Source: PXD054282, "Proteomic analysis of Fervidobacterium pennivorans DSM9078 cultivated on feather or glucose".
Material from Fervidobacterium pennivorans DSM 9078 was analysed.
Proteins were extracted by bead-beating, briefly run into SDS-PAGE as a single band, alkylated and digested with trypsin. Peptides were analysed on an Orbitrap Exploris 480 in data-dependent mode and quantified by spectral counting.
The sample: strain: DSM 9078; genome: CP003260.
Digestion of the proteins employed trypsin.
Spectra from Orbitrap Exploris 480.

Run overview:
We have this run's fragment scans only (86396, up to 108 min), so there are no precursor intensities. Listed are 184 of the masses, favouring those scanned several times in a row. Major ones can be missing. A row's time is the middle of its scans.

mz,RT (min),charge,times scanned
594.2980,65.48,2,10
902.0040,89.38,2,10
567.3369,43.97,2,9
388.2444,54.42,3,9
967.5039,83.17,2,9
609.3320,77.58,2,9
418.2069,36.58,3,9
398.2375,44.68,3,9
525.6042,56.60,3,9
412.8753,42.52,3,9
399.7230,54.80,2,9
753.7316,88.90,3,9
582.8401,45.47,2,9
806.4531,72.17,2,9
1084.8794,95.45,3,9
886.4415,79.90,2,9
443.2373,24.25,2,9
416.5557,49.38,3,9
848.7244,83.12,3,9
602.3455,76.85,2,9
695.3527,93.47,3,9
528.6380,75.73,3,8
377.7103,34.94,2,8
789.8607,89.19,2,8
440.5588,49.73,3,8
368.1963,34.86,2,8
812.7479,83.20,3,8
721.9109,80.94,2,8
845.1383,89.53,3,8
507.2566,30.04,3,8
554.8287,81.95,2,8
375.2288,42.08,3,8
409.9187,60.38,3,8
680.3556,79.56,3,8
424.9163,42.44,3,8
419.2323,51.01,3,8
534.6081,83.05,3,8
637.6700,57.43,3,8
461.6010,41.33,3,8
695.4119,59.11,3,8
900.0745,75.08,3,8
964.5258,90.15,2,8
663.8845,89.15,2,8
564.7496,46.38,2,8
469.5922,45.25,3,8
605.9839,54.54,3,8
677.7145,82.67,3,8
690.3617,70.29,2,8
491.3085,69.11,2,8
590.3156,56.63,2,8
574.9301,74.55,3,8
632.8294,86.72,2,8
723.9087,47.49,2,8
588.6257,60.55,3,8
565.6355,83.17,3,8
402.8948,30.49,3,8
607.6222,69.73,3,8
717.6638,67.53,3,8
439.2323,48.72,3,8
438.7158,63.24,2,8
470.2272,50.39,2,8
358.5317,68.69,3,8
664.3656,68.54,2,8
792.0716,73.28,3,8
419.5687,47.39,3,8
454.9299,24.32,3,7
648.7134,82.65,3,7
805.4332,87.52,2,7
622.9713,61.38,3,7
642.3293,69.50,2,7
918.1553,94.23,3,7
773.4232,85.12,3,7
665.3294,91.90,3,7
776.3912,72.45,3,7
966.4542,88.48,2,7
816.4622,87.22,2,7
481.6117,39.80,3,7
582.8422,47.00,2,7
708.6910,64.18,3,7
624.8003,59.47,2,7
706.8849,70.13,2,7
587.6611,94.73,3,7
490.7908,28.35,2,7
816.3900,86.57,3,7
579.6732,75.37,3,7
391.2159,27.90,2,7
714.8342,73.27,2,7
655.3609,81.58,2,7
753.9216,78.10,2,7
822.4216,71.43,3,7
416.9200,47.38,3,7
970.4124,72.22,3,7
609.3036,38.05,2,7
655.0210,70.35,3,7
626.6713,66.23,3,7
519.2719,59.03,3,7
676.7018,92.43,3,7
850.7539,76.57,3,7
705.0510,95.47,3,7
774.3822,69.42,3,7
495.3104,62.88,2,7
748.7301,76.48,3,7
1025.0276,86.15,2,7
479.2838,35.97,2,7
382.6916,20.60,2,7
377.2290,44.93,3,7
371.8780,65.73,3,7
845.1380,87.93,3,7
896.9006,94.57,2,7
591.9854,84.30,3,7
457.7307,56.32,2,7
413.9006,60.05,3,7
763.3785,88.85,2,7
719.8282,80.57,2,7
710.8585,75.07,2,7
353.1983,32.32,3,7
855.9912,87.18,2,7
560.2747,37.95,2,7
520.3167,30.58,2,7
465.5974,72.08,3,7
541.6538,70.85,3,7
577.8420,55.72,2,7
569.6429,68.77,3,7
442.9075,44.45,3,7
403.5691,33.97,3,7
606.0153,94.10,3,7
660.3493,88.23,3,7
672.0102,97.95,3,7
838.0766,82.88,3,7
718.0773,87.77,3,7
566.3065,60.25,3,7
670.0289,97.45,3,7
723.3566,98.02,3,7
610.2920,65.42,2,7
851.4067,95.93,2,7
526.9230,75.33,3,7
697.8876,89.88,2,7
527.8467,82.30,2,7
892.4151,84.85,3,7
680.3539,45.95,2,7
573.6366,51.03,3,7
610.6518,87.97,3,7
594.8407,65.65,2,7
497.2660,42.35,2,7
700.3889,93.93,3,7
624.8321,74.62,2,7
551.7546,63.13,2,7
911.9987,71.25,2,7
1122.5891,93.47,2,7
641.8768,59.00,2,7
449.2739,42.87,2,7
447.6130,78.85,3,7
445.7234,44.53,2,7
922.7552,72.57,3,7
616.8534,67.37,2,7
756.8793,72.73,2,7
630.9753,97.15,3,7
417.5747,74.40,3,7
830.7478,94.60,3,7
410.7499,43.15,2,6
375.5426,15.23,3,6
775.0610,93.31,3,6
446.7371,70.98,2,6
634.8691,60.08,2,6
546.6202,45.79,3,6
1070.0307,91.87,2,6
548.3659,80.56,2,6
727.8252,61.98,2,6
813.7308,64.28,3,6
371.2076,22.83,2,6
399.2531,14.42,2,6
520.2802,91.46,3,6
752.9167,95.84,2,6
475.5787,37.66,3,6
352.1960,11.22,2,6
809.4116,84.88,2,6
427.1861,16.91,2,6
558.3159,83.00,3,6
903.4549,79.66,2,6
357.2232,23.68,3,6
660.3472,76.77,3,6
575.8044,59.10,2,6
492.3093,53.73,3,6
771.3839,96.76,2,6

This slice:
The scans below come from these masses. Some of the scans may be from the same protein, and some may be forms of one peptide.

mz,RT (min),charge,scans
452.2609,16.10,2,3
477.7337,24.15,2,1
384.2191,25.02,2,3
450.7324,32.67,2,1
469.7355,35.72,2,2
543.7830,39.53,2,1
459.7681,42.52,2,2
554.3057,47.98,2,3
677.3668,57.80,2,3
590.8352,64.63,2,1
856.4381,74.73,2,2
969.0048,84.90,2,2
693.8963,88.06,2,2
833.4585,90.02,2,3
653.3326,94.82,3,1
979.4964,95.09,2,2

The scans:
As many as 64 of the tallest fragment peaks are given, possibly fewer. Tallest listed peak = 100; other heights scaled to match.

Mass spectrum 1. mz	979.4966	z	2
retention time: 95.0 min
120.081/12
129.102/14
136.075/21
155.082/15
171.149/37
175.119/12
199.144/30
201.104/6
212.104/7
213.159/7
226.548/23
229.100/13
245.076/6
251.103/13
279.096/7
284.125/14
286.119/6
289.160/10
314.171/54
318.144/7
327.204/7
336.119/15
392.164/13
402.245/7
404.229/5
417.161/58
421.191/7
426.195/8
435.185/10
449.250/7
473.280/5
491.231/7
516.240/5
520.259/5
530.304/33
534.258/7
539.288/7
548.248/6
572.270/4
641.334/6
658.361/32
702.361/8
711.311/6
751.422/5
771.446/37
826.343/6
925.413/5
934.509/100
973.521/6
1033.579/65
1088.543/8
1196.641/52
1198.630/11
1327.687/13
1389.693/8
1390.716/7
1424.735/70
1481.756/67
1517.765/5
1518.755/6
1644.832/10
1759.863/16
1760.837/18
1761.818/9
Peak annotations:
175.119,y(1)
289.160,y(2)
402.245,y(3)
473.280,y(4)
530.304,y(5)
658.361,y(6)
771.446,y(7)
934.509,y(8)
1033.579,y(9)
1196.641,y(10)
1327.687,y(11)
1424.735,y(12)
1481.756,y(13)
1644.832,y(14)
199.144,b(2)
314.171,b(3)
534.258,b(5)
925.413,b(8)
641.334,y(6)-NH3
516.240,b(5)-H2O
171.149,a(2)
155.082,int. GP
201.104,int. PM-CO
229.100,int. PM
251.103,int. DY-CO
279.096,int. DY
286.119,int. GPM
318.144,int. YGP
336.119,int. DYG
392.164,int. PMY
435.185,int. VDYG
491.231,int. PMYV
539.288,int. YVYL
136.075,Imm-Y
Possible identities: {"VVDYGPMYVYLQGAINR": "firm, 99%"}
Source protein: Periplasmic protein involved in polysaccharide export (Ferpe_0100, H9U9R9)

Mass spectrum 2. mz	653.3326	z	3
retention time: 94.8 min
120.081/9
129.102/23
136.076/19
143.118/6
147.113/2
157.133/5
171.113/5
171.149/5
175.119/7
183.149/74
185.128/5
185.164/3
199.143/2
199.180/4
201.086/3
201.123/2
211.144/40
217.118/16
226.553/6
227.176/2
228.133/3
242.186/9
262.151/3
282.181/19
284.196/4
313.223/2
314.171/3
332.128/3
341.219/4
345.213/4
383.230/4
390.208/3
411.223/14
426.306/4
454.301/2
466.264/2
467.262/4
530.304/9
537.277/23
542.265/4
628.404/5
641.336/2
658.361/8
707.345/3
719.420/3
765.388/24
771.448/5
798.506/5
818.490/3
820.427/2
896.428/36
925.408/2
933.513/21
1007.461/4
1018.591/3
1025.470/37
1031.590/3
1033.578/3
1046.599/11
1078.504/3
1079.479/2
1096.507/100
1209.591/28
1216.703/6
Same neutral mass as scan 1, at another charge and at about the same time. Shared peaks include scan 1's b(2), b(3), b(8), y(1), y(5), y(6), y(7) and y(9).
Peak annotations:
175.119,y(1)
530.304,y(5)
658.361,y(6)
771.448,y(7)
1033.578,y(9)
199.143,b(2)
314.171,b(3)
925.408,b(8)
641.336,y(6)-NH3
171.149,a(2)
136.076,Imm-Y
Possible identities: {"VVDYGPMYVYLQGAINR": "good, 85%"}
Source protein: Periplasmic protein involved in polysaccharide export (Ferpe_0100, H9U9R9)

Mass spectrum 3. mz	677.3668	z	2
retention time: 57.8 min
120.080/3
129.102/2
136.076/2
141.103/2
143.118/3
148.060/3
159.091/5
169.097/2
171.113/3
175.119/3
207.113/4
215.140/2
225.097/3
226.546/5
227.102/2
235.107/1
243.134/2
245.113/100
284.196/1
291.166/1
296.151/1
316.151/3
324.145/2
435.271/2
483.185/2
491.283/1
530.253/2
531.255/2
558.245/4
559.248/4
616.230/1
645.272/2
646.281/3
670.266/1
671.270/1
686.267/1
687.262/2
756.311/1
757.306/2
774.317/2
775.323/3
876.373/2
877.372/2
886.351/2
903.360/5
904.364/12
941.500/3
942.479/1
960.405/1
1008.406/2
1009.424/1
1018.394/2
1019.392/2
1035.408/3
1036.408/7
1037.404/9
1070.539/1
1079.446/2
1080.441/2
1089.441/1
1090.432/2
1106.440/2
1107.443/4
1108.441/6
Peak annotations:
291.166,y(3)
491.283,y(5)
941.500,y(9)
1070.539,y(10)
171.113,b(2)
284.196,b(3)
129.102,y(1)-H2O
143.118,a(2)
136.076,Imm-Y
Possible identities: {"AVLESSYLTVSGK": "good, 90%"}
Source protein: Periplasmic protein involved in polysaccharide export (Ferpe_0100, H9U9R9)

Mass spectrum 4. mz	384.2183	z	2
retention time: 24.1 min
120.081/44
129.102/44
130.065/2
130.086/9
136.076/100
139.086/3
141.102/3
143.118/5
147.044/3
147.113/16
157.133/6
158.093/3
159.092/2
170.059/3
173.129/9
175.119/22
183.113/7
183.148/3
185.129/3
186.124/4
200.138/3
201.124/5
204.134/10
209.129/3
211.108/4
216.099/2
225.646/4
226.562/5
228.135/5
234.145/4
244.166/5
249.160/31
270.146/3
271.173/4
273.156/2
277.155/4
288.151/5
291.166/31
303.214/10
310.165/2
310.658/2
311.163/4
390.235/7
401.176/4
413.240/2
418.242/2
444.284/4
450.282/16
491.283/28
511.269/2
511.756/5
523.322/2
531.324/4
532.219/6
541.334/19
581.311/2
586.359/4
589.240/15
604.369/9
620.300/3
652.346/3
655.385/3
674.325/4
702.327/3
Peak annotations:
147.113,y(1)
204.134,y(2)
291.166,y(3)
390.235,y(4)
491.283,y(5)
604.369,y(6)
277.155,b(2)
129.102,y(1)-H2O
130.086,y(1)-NH3
186.124,y(2)-H2O
273.156,y(3)-H2O
586.359,y(6)-H2O
249.160,a(2)
173.129,int. TV-CO
183.113,int. TV-H2O
201.124,int. TV
136.076,Imm-Y
Possible identities: {"YLTVSGK": "firm, 99%"}
Source protein: Periplasmic protein involved in polysaccharide export (Ferpe_0100, H9U9R9)

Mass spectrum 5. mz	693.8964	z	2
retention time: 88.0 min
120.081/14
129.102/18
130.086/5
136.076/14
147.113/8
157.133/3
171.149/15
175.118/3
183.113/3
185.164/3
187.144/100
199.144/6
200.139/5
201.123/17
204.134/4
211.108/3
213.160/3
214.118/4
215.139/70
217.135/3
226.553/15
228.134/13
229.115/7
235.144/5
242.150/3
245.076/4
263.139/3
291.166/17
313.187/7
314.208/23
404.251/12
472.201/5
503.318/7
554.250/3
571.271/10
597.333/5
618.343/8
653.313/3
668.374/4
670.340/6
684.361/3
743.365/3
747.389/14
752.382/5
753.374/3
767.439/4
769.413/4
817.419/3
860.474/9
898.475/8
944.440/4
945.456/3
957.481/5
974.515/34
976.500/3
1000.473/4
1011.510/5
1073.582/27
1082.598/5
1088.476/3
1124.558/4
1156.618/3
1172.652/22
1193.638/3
Peak annotations:
147.113,y(1)
204.134,y(2)
291.166,y(3)
404.251,y(4)
503.318,y(5)
618.343,y(6)
747.389,y(7)
860.474,y(8)
974.515,y(9)
1073.582,y(10)
1172.652,y(11)
215.139,b(2)
314.208,b(3)
129.102,y(1)-H2O
130.086,y(1)-NH3
957.481,y(9)-NH3
187.144,a(2)
171.149,int. VV-CO
183.113,int. IS-H2O
185.164,int. IV-CO
199.144,int. VV
200.139,int. NL-CO
201.123,int. IS
213.160,int. IV
214.118,int. VN
228.134,int. NL
245.076,int. ED
313.187,int. VVN
472.201,int. NLED
Possible identities: {"TIVVNLEDVISGK": "firm, 99%"}
Source protein: Periplasmic protein involved in polysaccharide export (Ferpe_0100, H9U9R9)

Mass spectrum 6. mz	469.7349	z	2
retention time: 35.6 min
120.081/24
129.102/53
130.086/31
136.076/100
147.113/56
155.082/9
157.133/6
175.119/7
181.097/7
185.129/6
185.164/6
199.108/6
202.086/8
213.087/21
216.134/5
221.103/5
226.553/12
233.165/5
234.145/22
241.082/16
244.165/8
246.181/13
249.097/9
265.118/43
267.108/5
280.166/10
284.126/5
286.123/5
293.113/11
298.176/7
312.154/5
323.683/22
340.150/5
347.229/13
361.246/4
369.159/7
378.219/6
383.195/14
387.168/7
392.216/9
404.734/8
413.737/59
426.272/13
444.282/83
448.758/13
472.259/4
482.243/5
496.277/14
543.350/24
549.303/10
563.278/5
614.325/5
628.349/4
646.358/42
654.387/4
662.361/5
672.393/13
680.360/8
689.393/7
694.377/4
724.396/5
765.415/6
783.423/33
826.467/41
Peak annotations:
147.113,y(1)
361.246,y(3)
549.303,y(5)
646.358,y(6)
323.683,y(6)++
293.113,b(2)
129.102,y(1)-H2O
130.086,y(1)-NH3
628.349,y(6)-H2O
265.118,a(2)
284.126,int. EPG
286.123,int. PGM
387.168,int. PGMT
136.076,Imm-Y
Possible identities: {"YEPGMTLK": "good, 95%"}
Source protein: Periplasmic protein involved in polysaccharide export (Ferpe_0100, H9U9R9)

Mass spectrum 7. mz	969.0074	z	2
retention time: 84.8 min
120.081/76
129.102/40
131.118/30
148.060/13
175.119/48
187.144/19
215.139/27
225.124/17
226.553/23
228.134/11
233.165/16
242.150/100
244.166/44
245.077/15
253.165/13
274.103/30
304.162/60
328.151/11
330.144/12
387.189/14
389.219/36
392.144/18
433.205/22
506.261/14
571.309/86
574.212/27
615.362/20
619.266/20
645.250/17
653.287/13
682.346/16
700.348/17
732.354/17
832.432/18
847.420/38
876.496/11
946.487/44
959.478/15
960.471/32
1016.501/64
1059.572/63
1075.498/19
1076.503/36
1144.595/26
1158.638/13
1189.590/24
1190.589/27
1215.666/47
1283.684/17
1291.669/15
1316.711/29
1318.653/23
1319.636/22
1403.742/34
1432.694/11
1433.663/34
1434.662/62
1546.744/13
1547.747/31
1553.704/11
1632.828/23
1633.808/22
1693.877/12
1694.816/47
Peak annotations:
244.166,y(2)
571.309,y(5)
700.348,y(6)
847.420,y(7)
946.487,y(8)
1059.572,y(9)
1158.638,y(10)
1215.666,y(11)
1316.711,y(12)
1403.742,y(13)
215.139,b(2)
387.189,b(4)
129.102,y(1)-H2O
682.346,y(6)-H2O
187.144,a(2)
274.103,int. TGD
328.151,int. EPT
120.081,Imm-F
Possible identities: {"LTGDFSTGVIVFEPTEPK": "good, 90%"}
Source protein: Periplasmic protein involved in polysaccharide export (Ferpe_0100, H9U9R9)

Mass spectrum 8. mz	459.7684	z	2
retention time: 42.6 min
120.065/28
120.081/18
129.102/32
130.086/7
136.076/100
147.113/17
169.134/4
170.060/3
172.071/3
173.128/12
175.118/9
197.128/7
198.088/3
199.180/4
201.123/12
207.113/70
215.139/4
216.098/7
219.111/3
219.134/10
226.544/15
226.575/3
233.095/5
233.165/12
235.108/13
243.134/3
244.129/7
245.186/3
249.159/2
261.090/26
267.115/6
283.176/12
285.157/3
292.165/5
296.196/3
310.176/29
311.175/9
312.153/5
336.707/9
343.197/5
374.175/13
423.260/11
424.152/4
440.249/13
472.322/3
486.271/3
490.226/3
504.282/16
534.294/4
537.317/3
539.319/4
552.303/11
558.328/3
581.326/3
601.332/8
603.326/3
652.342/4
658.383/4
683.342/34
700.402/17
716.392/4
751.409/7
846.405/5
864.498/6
Peak annotations:
120.065,y(1)
219.134,y(2)
658.383,y(6)
504.282,b(4)
601.332,b(5)
700.402,b(6)
201.123,y(2)-H2O
486.271,b(4)-H2O
244.129,b(4)-NH3++
292.165,b(5)-H2O++
233.165,a(2)
120.081,Imm-F
Possible identities: {"FIKDPVVT": "firm, 98%"}
Source protein: Periplasmic protein involved in polysaccharide export (Ferpe_0100, H9U9R9)

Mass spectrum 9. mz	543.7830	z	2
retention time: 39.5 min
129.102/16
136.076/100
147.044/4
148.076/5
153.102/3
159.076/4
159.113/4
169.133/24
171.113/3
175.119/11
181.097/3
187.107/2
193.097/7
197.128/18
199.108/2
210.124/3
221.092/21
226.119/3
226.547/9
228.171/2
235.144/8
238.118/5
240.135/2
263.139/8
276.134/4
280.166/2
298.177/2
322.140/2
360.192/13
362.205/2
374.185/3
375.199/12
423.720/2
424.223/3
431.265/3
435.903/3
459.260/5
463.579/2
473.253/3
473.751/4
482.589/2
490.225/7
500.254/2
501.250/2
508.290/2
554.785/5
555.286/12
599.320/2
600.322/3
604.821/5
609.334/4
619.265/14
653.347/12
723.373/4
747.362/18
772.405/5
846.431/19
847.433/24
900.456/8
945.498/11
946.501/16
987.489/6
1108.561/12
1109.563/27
Peak annotations:
175.119,y(1)
508.290,y(4)
609.334,y(5)
772.405,y(6)
900.456,y(8)
987.489,y(9)
187.107,b(2)
226.119,b(3)-H2O
159.113,a(2)
136.076,Imm-Y
Possible identities: {"VSGAYTYIGR": "good, 85%"}
Source protein: Periplasmic protein involved in polysaccharide export (Ferpe_0100, H9U9R9)

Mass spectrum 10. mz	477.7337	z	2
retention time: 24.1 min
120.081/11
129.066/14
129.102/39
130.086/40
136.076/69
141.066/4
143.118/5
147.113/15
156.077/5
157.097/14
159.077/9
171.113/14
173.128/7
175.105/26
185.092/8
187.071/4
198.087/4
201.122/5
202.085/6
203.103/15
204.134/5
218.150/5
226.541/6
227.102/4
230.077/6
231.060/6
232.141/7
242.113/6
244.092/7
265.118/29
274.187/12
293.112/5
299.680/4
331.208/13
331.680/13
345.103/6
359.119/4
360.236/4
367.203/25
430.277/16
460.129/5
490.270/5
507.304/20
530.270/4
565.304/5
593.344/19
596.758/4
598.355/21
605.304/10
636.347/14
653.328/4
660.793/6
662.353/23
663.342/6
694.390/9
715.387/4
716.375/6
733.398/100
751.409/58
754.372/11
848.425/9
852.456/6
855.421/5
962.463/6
Compared with scan 6, the neutral mass is about 16.00 Da heavier. Shared peaks include scan 6's b(2) and y(1). Moved by the same mass, divided by the ion's charge: that scan's y(5) to 565.304, y(6) to 662.353, y(6)++ to 331.680.
Peak annotations:
147.113,y(1)
565.304,y(5)
662.353,y(6)
331.680,y(6)++
293.112,b(2)
129.102,y(1)-H2O
130.086,y(1)-NH3
490.270,y(4)-H2O
598.355,y(6)-CH4SO
299.680,y(6)-CH4SO++
265.118,a(2)
136.076,Imm-Y
Possible identities: {"YEPGM[Oxidation]TLK": "good, 90%"}
Source protein: Periplasmic protein involved in polysaccharide export (Ferpe_0100, H9U9R9)
Probable co-eluting peptide: IGADDNDPEFRGK, charge 3, m/z 478.56; its peaks: b(2) 171.113, y(2) 204.134, y(3) 360.236, y(4) 507.304, y(5) 636.347, y(6) 733.398, y(7) 848.425, y(8) 962.463

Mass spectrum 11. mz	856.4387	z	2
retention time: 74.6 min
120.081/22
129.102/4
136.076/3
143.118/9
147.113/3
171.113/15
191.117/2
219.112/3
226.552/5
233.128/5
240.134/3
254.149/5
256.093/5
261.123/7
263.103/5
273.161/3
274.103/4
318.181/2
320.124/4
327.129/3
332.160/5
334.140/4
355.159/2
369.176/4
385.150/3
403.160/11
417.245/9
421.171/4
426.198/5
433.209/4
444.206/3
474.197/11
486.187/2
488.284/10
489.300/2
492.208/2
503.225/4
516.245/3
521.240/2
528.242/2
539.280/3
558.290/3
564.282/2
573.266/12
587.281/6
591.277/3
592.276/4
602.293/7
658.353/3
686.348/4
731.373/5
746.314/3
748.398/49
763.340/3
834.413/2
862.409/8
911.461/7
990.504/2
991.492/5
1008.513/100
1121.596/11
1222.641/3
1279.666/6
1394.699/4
Peak annotations:
147.113,y(1)
417.245,y(4)
488.284,y(5)
748.398,y(7)
911.461,y(8)
1008.513,y(9)
1121.596,y(10)
1222.641,y(11)
1279.666,y(12)
1394.699,y(13)
171.113,b(2)
318.181,b(3)
433.209,b(4)
591.277,b(6)
129.102,y(1)-H2O
731.373,y(7)-NH3
991.492,y(9)-NH3
573.266,b(6)-H2O
686.348,b(7)-H2O
143.118,a(2)
191.117,int. AF-CO
219.112,int. AF
233.128,int. PY-CO
256.093,int. DGT-H2O
261.123,int. PY
263.103,int. FD
274.103,int. DGT
320.124,int. FDG
332.160,int. PYA
334.140,int. AFD
421.171,int. FDGT
503.225,int. PYAGN
521.240,int. PYPY
592.276,int. PYPYA
602.293,int. PYAGNV
120.081,Imm-F
136.076,Imm-Y
Possible identities: {"VAFDGTIPYPYAGNVK": "firm, 99%"}
Source protein: Periplasmic protein involved in polysaccharide export (Ferpe_0100, H9U9R9)

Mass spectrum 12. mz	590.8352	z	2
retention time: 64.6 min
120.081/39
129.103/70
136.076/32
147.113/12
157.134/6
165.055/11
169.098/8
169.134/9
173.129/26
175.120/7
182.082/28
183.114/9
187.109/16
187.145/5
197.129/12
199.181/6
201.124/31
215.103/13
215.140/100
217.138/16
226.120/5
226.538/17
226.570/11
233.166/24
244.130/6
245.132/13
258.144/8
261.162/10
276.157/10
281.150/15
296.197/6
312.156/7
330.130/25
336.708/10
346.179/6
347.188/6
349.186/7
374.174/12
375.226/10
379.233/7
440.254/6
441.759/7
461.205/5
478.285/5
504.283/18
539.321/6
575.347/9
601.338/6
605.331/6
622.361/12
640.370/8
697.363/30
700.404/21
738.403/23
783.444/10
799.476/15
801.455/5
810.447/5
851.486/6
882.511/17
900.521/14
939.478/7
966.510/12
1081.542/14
Compared with scan 8, the neutral mass is about 262.13 Da heavier. Recurring here: that scan's b(4), b(5) and b(6).
Peak annotations:
182.082,y(1)
281.150,y(2)
261.162,b(2)
504.283,b(4)
601.338,b(5)
700.404,b(6)
799.476,b(7)
900.521,b(8)
882.511,b(8)-H2O
441.759,b(8)-H2O++
233.166,a(2)
296.197,int. PVV
312.156,int. DPV
440.254,int. KDPV
120.081,Imm-F
136.076,Imm-Y
Possible identities: {"FIKDPVVTVY": "firm, 99%"}
Source protein: Periplasmic protein involved in polysaccharide export (Ferpe_0100, H9U9R9)

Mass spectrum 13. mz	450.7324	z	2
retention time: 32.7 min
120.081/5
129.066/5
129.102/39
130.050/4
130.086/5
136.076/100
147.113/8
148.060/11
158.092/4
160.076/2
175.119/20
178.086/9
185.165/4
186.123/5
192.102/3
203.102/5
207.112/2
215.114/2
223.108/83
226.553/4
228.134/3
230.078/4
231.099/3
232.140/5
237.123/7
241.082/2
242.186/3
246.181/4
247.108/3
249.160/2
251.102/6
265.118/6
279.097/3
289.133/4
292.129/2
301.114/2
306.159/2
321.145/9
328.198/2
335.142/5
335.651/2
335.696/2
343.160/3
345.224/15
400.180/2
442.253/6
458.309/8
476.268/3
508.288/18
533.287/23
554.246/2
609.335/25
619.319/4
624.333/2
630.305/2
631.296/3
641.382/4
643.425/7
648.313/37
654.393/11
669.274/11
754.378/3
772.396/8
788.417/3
Compared with scan 9, this peptide measures about 186.10 Da lighter. Recurring here: that scan's y(1), y(4), y(5) and y(6).
Peak annotations:
175.119,y(1)
232.140,y(2)
345.224,y(3)
508.288,y(4)
609.335,y(5)
772.396,y(6)
129.066,b(2)
292.129,b(3)
158.092,y(1)-NH3
215.114,y(2)-NH3
328.198,y(3)-NH3
136.076,Imm-Y
Possible identities: {"GAYTYIGR": "firm, 99%"}
Source protein: Periplasmic protein involved in polysaccharide export (Ferpe_0100, H9U9R9)

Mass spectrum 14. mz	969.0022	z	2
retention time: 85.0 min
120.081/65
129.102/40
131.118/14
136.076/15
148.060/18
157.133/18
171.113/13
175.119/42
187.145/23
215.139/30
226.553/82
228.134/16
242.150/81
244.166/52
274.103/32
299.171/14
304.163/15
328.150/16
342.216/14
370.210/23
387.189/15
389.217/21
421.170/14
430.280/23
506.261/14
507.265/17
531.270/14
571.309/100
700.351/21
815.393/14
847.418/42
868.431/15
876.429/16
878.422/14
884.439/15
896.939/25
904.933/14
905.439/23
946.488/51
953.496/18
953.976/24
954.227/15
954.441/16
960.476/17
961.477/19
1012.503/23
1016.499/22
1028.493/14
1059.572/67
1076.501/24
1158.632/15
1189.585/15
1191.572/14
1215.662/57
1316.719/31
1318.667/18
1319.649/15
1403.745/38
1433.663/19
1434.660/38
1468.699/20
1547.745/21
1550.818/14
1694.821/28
The same precursor as scan 7 and at about the same time. The peaks in common include scan 7's y(6), y(7), y(8), y(9), y(10), y(11), y(12) and y(13).
Peak annotations:
244.166,y(2)
571.309,y(5)
700.351,y(6)
847.418,y(7)
946.488,y(8)
1059.572,y(9)
1158.632,y(10)
1215.662,y(11)
1316.719,y(12)
1403.745,y(13)
1550.818,y(14)
215.139,b(2)
387.189,b(4)
878.422,b(9)
129.102,y(1)-H2O
187.145,a(2)
960.476,precursor-NH3++
274.103,int. TGD
328.150,int. EPT
421.170,int. TGDF
120.081,Imm-F
Possible identities: {"LTGDFSTGVIVFEPTEPK": "firm, 99%"}
Source protein: Periplasmic protein involved in polysaccharide export (Ferpe_0100, H9U9R9)

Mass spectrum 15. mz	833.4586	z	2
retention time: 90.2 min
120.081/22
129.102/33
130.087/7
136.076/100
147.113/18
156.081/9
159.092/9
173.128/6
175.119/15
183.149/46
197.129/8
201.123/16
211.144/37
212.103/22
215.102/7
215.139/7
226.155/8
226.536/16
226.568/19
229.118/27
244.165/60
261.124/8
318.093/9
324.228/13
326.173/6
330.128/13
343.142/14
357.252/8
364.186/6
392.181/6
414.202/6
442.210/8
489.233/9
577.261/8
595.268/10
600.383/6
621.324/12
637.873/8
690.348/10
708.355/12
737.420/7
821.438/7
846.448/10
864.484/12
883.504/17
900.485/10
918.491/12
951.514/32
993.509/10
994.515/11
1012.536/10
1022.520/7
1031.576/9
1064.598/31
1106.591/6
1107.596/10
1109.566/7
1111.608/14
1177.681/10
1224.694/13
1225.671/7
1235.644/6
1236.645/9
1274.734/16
Peak annotations:
147.113,y(1)
244.165,y(2)
357.252,y(3)
864.484,y(8)
951.514,y(9)
1064.598,y(10)
1177.681,y(11)
1274.734,y(12)
637.873,y(12)++
229.118,b(2)
392.181,b(3)
489.233,b(4)
129.102,y(1)-H2O
130.087,y(1)-NH3
226.155,y(2)-H2O
201.123,a(2)
364.186,a(3)
324.228,int. PIL
136.076,Imm-Y
Possible identities: {"IDYPILSGSSLYIPK": "firm, 99%"}
Source protein: Periplasmic protein involved in polysaccharide export (Ferpe_0100, H9U9R9)

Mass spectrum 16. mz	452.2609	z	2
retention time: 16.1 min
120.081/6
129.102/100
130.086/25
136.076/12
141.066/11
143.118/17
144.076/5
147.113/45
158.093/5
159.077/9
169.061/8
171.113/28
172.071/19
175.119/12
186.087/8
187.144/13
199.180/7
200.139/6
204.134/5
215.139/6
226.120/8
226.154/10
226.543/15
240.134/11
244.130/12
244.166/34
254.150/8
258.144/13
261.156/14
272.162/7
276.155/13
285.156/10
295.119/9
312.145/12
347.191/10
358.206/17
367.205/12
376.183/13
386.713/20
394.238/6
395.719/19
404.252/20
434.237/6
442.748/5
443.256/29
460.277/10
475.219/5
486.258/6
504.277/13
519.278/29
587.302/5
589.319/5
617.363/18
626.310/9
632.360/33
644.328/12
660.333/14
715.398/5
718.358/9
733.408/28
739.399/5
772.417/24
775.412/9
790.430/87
Peak annotations:
147.113,y(1)
276.155,y(2)
404.252,y(3)
519.278,y(4)
632.360,y(5)
733.408,y(6)
367.205,y(6)++
790.430,y(7)
395.719,y(7)++
171.113,b(2)
272.162,b(3)
129.102,y(1)-H2O
130.086,y(1)-NH3
258.144,y(2)-H2O
715.398,y(6)-H2O
358.206,y(6)-H2O++
772.417,y(7)-H2O
386.713,y(7)-H2O++
254.150,b(3)-H2O
739.399,b(7)-H2O
143.118,a(2)
244.166,a(3)
443.256,precursor-H2O++
141.066,int. GT-H2O
159.077,int. GT
187.144,int. TL-CO
215.139,int. TL
244.130,int. DK
486.258,int. LDKE
Possible identities: {"LGTLDKEK": "firm, 99%"}
Source protein: Periplasmic protein involved in polysaccharide export (Ferpe_0100, H9U9R9)
Probable co-eluting peptide: NGLIKDGGK, charge 2, m/z 451.26; its peaks: b(2) 172.071, y(2) 204.134, y(3) 261.156, b(3) 285.156, y(4) 376.183, y(5) 504.277, y(6) 617.363

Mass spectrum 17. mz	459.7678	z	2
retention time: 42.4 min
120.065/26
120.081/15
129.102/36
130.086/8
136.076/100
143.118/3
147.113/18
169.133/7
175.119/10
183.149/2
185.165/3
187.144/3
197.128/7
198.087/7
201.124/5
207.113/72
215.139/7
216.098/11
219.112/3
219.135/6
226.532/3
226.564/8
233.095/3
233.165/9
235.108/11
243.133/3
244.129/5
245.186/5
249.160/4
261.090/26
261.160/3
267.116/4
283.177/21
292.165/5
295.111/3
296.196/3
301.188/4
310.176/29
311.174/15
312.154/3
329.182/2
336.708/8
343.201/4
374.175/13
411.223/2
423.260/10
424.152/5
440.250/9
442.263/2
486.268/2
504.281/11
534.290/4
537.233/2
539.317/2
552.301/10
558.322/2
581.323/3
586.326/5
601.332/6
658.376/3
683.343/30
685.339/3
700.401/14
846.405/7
The same precursor as scan 8 and at about the same time. The peaks in common include scan 8's b(4), b(5), b(6), y(1), y(2) and y(6).
Peak annotations:
120.065,y(1)
219.135,y(2)
658.376,y(6)
261.160,b(2)
504.281,b(4)
601.332,b(5)
700.401,b(6)
201.124,y(2)-H2O
486.268,b(4)-H2O
244.129,b(4)-NH3++
292.165,b(5)-H2O++
233.165,a(2)
120.081,Imm-F
Possible identities: {"FIKDPVVT": "firm, 98%"}
Source protein: Periplasmic protein involved in polysaccharide export (Ferpe_0100, H9U9R9)

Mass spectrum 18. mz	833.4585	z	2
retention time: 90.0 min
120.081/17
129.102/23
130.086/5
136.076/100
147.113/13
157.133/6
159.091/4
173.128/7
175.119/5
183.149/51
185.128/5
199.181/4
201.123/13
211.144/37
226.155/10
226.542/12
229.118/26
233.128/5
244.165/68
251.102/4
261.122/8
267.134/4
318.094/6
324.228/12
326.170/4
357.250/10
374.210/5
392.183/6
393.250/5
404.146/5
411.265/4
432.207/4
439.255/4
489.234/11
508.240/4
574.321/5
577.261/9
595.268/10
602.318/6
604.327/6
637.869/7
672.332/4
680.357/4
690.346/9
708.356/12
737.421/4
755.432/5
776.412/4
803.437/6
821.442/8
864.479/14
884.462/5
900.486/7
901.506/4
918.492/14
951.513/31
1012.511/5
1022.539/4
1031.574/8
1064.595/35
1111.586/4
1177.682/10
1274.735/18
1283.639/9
Same precursor as scan 15 and at about the same time. Shared peaks include scan 15's y(2), y(3), y(8), y(9), y(10), y(11), y(12) and y(12)++.
Peak annotations:
147.113,y(1)
244.165,y(2)
357.250,y(3)
864.479,y(8)
951.513,y(9)
1064.595,y(10)
1177.682,y(11)
1274.735,y(12)
637.869,y(12)++
229.118,b(2)
392.183,b(3)
489.234,b(4)
602.318,b(5)
129.102,y(1)-H2O
130.086,y(1)-NH3
226.155,y(2)-H2O
201.123,a(2)
574.321,a(5)
183.149,int. PI-CO
211.144,int. PI
233.128,int. YP-CO
261.122,int. YP
324.228,int. PIL
374.210,int. YPI
136.076,Imm-Y
Possible identities: {"IDYPILSGSSLYIPK": "firm, 99%"}
Source protein: Periplasmic protein involved in polysaccharide export (Ferpe_0100, H9U9R9)

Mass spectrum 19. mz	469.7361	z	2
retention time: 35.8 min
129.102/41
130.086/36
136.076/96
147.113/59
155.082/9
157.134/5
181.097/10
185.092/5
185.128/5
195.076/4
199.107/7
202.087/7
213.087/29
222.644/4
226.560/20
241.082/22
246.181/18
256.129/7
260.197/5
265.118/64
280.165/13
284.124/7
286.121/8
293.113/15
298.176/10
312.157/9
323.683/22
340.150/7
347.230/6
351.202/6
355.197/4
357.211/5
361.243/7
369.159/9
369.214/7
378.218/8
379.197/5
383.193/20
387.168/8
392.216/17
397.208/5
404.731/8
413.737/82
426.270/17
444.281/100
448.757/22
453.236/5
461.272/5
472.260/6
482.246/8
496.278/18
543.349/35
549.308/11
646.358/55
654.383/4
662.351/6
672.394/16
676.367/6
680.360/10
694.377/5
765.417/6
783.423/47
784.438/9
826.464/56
Same precursor as scan 6 and at about the same time. Recurring here: that scan's b(2), y(1), y(3), y(5), y(6) and y(6)++.
Peak annotations:
147.113,y(1)
260.197,y(2)
361.243,y(3)
549.308,y(5)
646.358,y(6)
323.683,y(6)++
293.113,b(2)
129.102,y(1)-H2O
130.086,y(1)-NH3
379.197,y(7)-H2O++
265.118,a(2)
284.124,int. EPG
286.121,int. PGM
387.168,int. PGMT
136.076,Imm-Y
Possible identities: {"YEPGMTLK": "firm, 98%"}
Source protein: Periplasmic protein involved in polysaccharide export (Ferpe_0100, H9U9R9)

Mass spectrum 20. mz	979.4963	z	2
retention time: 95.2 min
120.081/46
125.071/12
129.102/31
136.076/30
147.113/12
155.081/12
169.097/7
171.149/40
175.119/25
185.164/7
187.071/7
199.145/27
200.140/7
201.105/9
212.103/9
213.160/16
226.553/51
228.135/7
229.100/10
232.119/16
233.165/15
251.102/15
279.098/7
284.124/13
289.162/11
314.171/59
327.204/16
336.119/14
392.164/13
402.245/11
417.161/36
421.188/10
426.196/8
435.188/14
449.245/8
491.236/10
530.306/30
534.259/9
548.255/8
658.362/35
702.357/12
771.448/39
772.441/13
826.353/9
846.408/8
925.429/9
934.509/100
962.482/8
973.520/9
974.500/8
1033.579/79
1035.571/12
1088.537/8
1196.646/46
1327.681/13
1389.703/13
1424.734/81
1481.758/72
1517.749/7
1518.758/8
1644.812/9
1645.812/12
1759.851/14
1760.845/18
Same precursor as scan 1 and at about the same time. Recurring here: scan 1's y(7), y(8), y(9), y(10), y(11), y(12), y(13) and y(14).
Peak annotations:
175.119,y(1)
289.162,y(2)
402.245,y(3)
530.306,y(5)
658.362,y(6)
771.448,y(7)
934.509,y(8)
1033.579,y(9)
1196.646,y(10)
1327.681,y(11)
1424.734,y(12)
1481.758,y(13)
1644.812,y(14)
1759.851,y(15)
199.145,b(2)
314.171,b(3)
534.259,b(5)
171.149,a(2)
155.081,int. GP
200.140,int. IN-CO
201.105,int. PM-CO
228.135,int. IN
229.100,int. PM
251.102,int. DY-CO
279.098,int. DY
336.119,int. DYG
392.164,int. PMY
435.188,int. VDYG
491.236,int. PMYV
136.076,Imm-Y
1645.812,y(14) M+1
1760.845,y(15) M+1
Possible identities: {"VVDYGPMYVYLQGAINR": "firm, 99%"}
Source protein: Periplasmic protein involved in polysaccharide export (Ferpe_0100, H9U9R9)

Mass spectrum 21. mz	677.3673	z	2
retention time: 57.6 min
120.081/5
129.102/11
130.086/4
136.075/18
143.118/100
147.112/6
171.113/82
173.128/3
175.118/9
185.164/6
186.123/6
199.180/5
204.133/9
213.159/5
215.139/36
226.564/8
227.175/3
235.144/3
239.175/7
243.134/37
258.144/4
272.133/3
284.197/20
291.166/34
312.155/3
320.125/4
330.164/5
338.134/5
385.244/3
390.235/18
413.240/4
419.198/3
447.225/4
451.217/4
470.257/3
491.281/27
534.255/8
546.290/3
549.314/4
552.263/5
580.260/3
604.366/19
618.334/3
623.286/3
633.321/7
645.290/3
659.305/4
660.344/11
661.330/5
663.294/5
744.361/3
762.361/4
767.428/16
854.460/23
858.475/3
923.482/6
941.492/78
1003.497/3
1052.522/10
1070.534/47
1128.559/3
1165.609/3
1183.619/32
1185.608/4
The same precursor as scan 3 and at about the same time. The peaks in common include that scan's b(2), b(3), y(3), y(5), y(9) and y(10).
Peak annotations:
147.112,y(1)
204.133,y(2)
291.166,y(3)
390.235,y(4)
491.281,y(5)
604.366,y(6)
767.428,y(7)
854.460,y(8)
941.492,y(9)
1070.534,y(10)
1183.619,y(11)
171.113,b(2)
284.197,b(3)
413.240,b(4)
129.102,y(1)-H2O
130.086,y(1)-NH3
186.123,y(2)-H2O
923.482,y(9)-H2O
1052.522,y(10)-H2O
1165.609,y(11)-H2O
143.118,a(2)
385.244,a(4)
185.164,int. VL-CO
213.159,int. VL
215.139,int. LT
243.134,int. LE
312.155,int. LES-H2O
320.125,int. SSY-H2O
330.164,int. LES
338.134,int. SSY
451.217,int. SSYL
136.075,Imm-Y
Possible identities: {"AVLESSYLTVSGK": "firm, 99%"}
Source protein: Periplasmic protein involved in polysaccharide export (Ferpe_0100, H9U9R9)

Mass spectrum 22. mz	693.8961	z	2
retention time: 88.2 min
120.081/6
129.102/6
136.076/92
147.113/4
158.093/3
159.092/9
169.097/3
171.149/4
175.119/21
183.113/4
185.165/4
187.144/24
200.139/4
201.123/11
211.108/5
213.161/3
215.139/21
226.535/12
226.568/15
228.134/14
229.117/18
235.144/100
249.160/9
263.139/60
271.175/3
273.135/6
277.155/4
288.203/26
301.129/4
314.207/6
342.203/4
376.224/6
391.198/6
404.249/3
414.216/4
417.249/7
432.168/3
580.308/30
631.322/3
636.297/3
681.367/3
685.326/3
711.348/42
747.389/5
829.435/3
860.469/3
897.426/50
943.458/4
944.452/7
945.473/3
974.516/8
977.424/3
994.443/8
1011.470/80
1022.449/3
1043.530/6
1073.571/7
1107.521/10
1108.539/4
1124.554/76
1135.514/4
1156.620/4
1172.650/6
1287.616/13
Same precursor as scan 5 and at about the same time. The peaks in common include scan 5's b(2), b(3), y(1), y(4), y(7), y(8), y(9) and y(11).
Peak annotations:
147.113,y(1)
404.249,y(4)
747.389,y(7)
860.469,y(8)
974.516,y(9)
1172.650,y(11)
215.139,b(2)
314.207,b(3)
129.102,y(1)-H2O
187.144,a(2)
Possible identities: {"TIVVNLEDVISGK": "good, 90%"}
Source protein: Periplasmic protein involved in polysaccharide export (Ferpe_0100, H9U9R9)
Probable co-eluting peptide: VYLNWMYEIR, charge 2, m/z 693.85; its peaks: y(1) 175.119, b(2) 263.139, y(2) 288.203, b(3) 376.224, y(4) 580.308, y(5) 711.348, y(6) 897.426, y(7) 1011.470, y(8) 1124.554, y(9) 1287.616

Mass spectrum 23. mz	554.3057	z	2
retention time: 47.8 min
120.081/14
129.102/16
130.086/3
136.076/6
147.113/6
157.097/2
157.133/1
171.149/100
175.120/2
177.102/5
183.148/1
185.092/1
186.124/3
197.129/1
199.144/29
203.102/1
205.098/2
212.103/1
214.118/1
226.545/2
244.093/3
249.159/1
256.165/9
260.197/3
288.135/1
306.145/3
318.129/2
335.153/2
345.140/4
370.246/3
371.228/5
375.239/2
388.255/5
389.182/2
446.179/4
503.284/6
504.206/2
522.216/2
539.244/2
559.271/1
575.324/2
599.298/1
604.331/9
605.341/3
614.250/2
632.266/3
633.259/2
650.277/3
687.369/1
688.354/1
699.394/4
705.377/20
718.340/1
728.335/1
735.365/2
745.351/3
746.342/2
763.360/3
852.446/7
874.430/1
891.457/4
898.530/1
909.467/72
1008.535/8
Peak annotations:
147.113,y(1)
260.197,y(2)
388.255,y(3)
503.284,y(4)
604.331,y(5)
705.377,y(6)
852.446,y(7)
909.467,y(8)
1008.535,y(9)
199.144,b(2)
256.165,b(3)
129.102,y(1)-H2O
130.086,y(1)-NH3
370.246,y(3)-H2O
371.228,y(3)-NH3
687.369,y(6)-H2O
688.354,y(6)-NH3
891.457,y(8)-H2O
171.149,a(2)
157.097,int. VG
177.102,int. GF-CO
185.092,int. TT-H2O
203.102,int. TT
205.098,int. GF
244.093,int. DQ
288.135,int. GFT-H2O
306.145,int. GFT
318.129,int. TTD
345.140,int. TDQ
120.081,Imm-F
Possible identities: {"VVGFTTDQIK": "firm, 99%"}
Source protein: Periplasmic protein involved in polysaccharide export (Ferpe_0100, H9U9R9)

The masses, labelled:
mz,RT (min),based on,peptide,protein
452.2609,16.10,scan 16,LGTLDKEK,Periplasmic protein involved in polysaccharide export (H9U9R9)
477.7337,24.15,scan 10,YEPGM[Oxidation]TLK,Periplasmic protein involved in polysaccharide export (H9U9R9)
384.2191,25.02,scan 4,YLTVSGK,Periplasmic protein involved in polysaccharide export (H9U9R9)
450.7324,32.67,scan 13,GAYTYIGR,Periplasmic protein involved in polysaccharide export (H9U9R9)
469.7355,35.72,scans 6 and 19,YEPGMTLK,Periplasmic protein involved in polysaccharide export (H9U9R9)
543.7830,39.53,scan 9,VSGAYTYIGR,Periplasmic protein involved in polysaccharide export (H9U9R9)
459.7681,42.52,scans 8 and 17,FIKDPVVT,Periplasmic protein involved in polysaccharide export (H9U9R9)
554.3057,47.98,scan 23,VVGFTTDQIK,Periplasmic protein involved in polysaccharide export (H9U9R9)
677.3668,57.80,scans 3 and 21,AVLESSYLTVSGK,Periplasmic protein involved in polysaccharide export (H9U9R9)
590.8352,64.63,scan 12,FIKDPVVTVY,Periplasmic protein involved in polysaccharide export (H9U9R9)
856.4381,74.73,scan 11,VAFDGTIPYPYAGNVK,Periplasmic protein involved in polysaccharide export (H9U9R9)
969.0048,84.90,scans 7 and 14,LTGDFSTGVIVFEPTEPK,Periplasmic protein involved in polysaccharide export (H9U9R9)
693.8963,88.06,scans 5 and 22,TIVVNLEDVISGK,Periplasmic protein involved in polysaccharide export (H9U9R9)
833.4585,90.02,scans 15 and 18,IDYPILSGSSLYIPK,Periplasmic protein involved in polysaccharide export (H9U9R9)
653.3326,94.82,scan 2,VVDYGPMYVYLQGAINR,Periplasmic protein involved in polysaccharide export (H9U9R9)
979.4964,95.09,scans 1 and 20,VVDYGPMYVYLQGAINR,Periplasmic protein involved in polysaccharide export (H9U9R9)

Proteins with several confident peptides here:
- Scans 1, 2, 3, 4, 5, 6, 7, 8, 9, 10, 11, 12, 13, 14, 15, 16, 17, 18, 19, 20, 21, 22 and 23: 14 peptides of Periplasmic protein involved in polysaccharide export (Ferpe_0100, H9U9R9). These scans cover residues 44-69, 79-105, 184-201, 207-255 and 347-364 of its 1148 residues.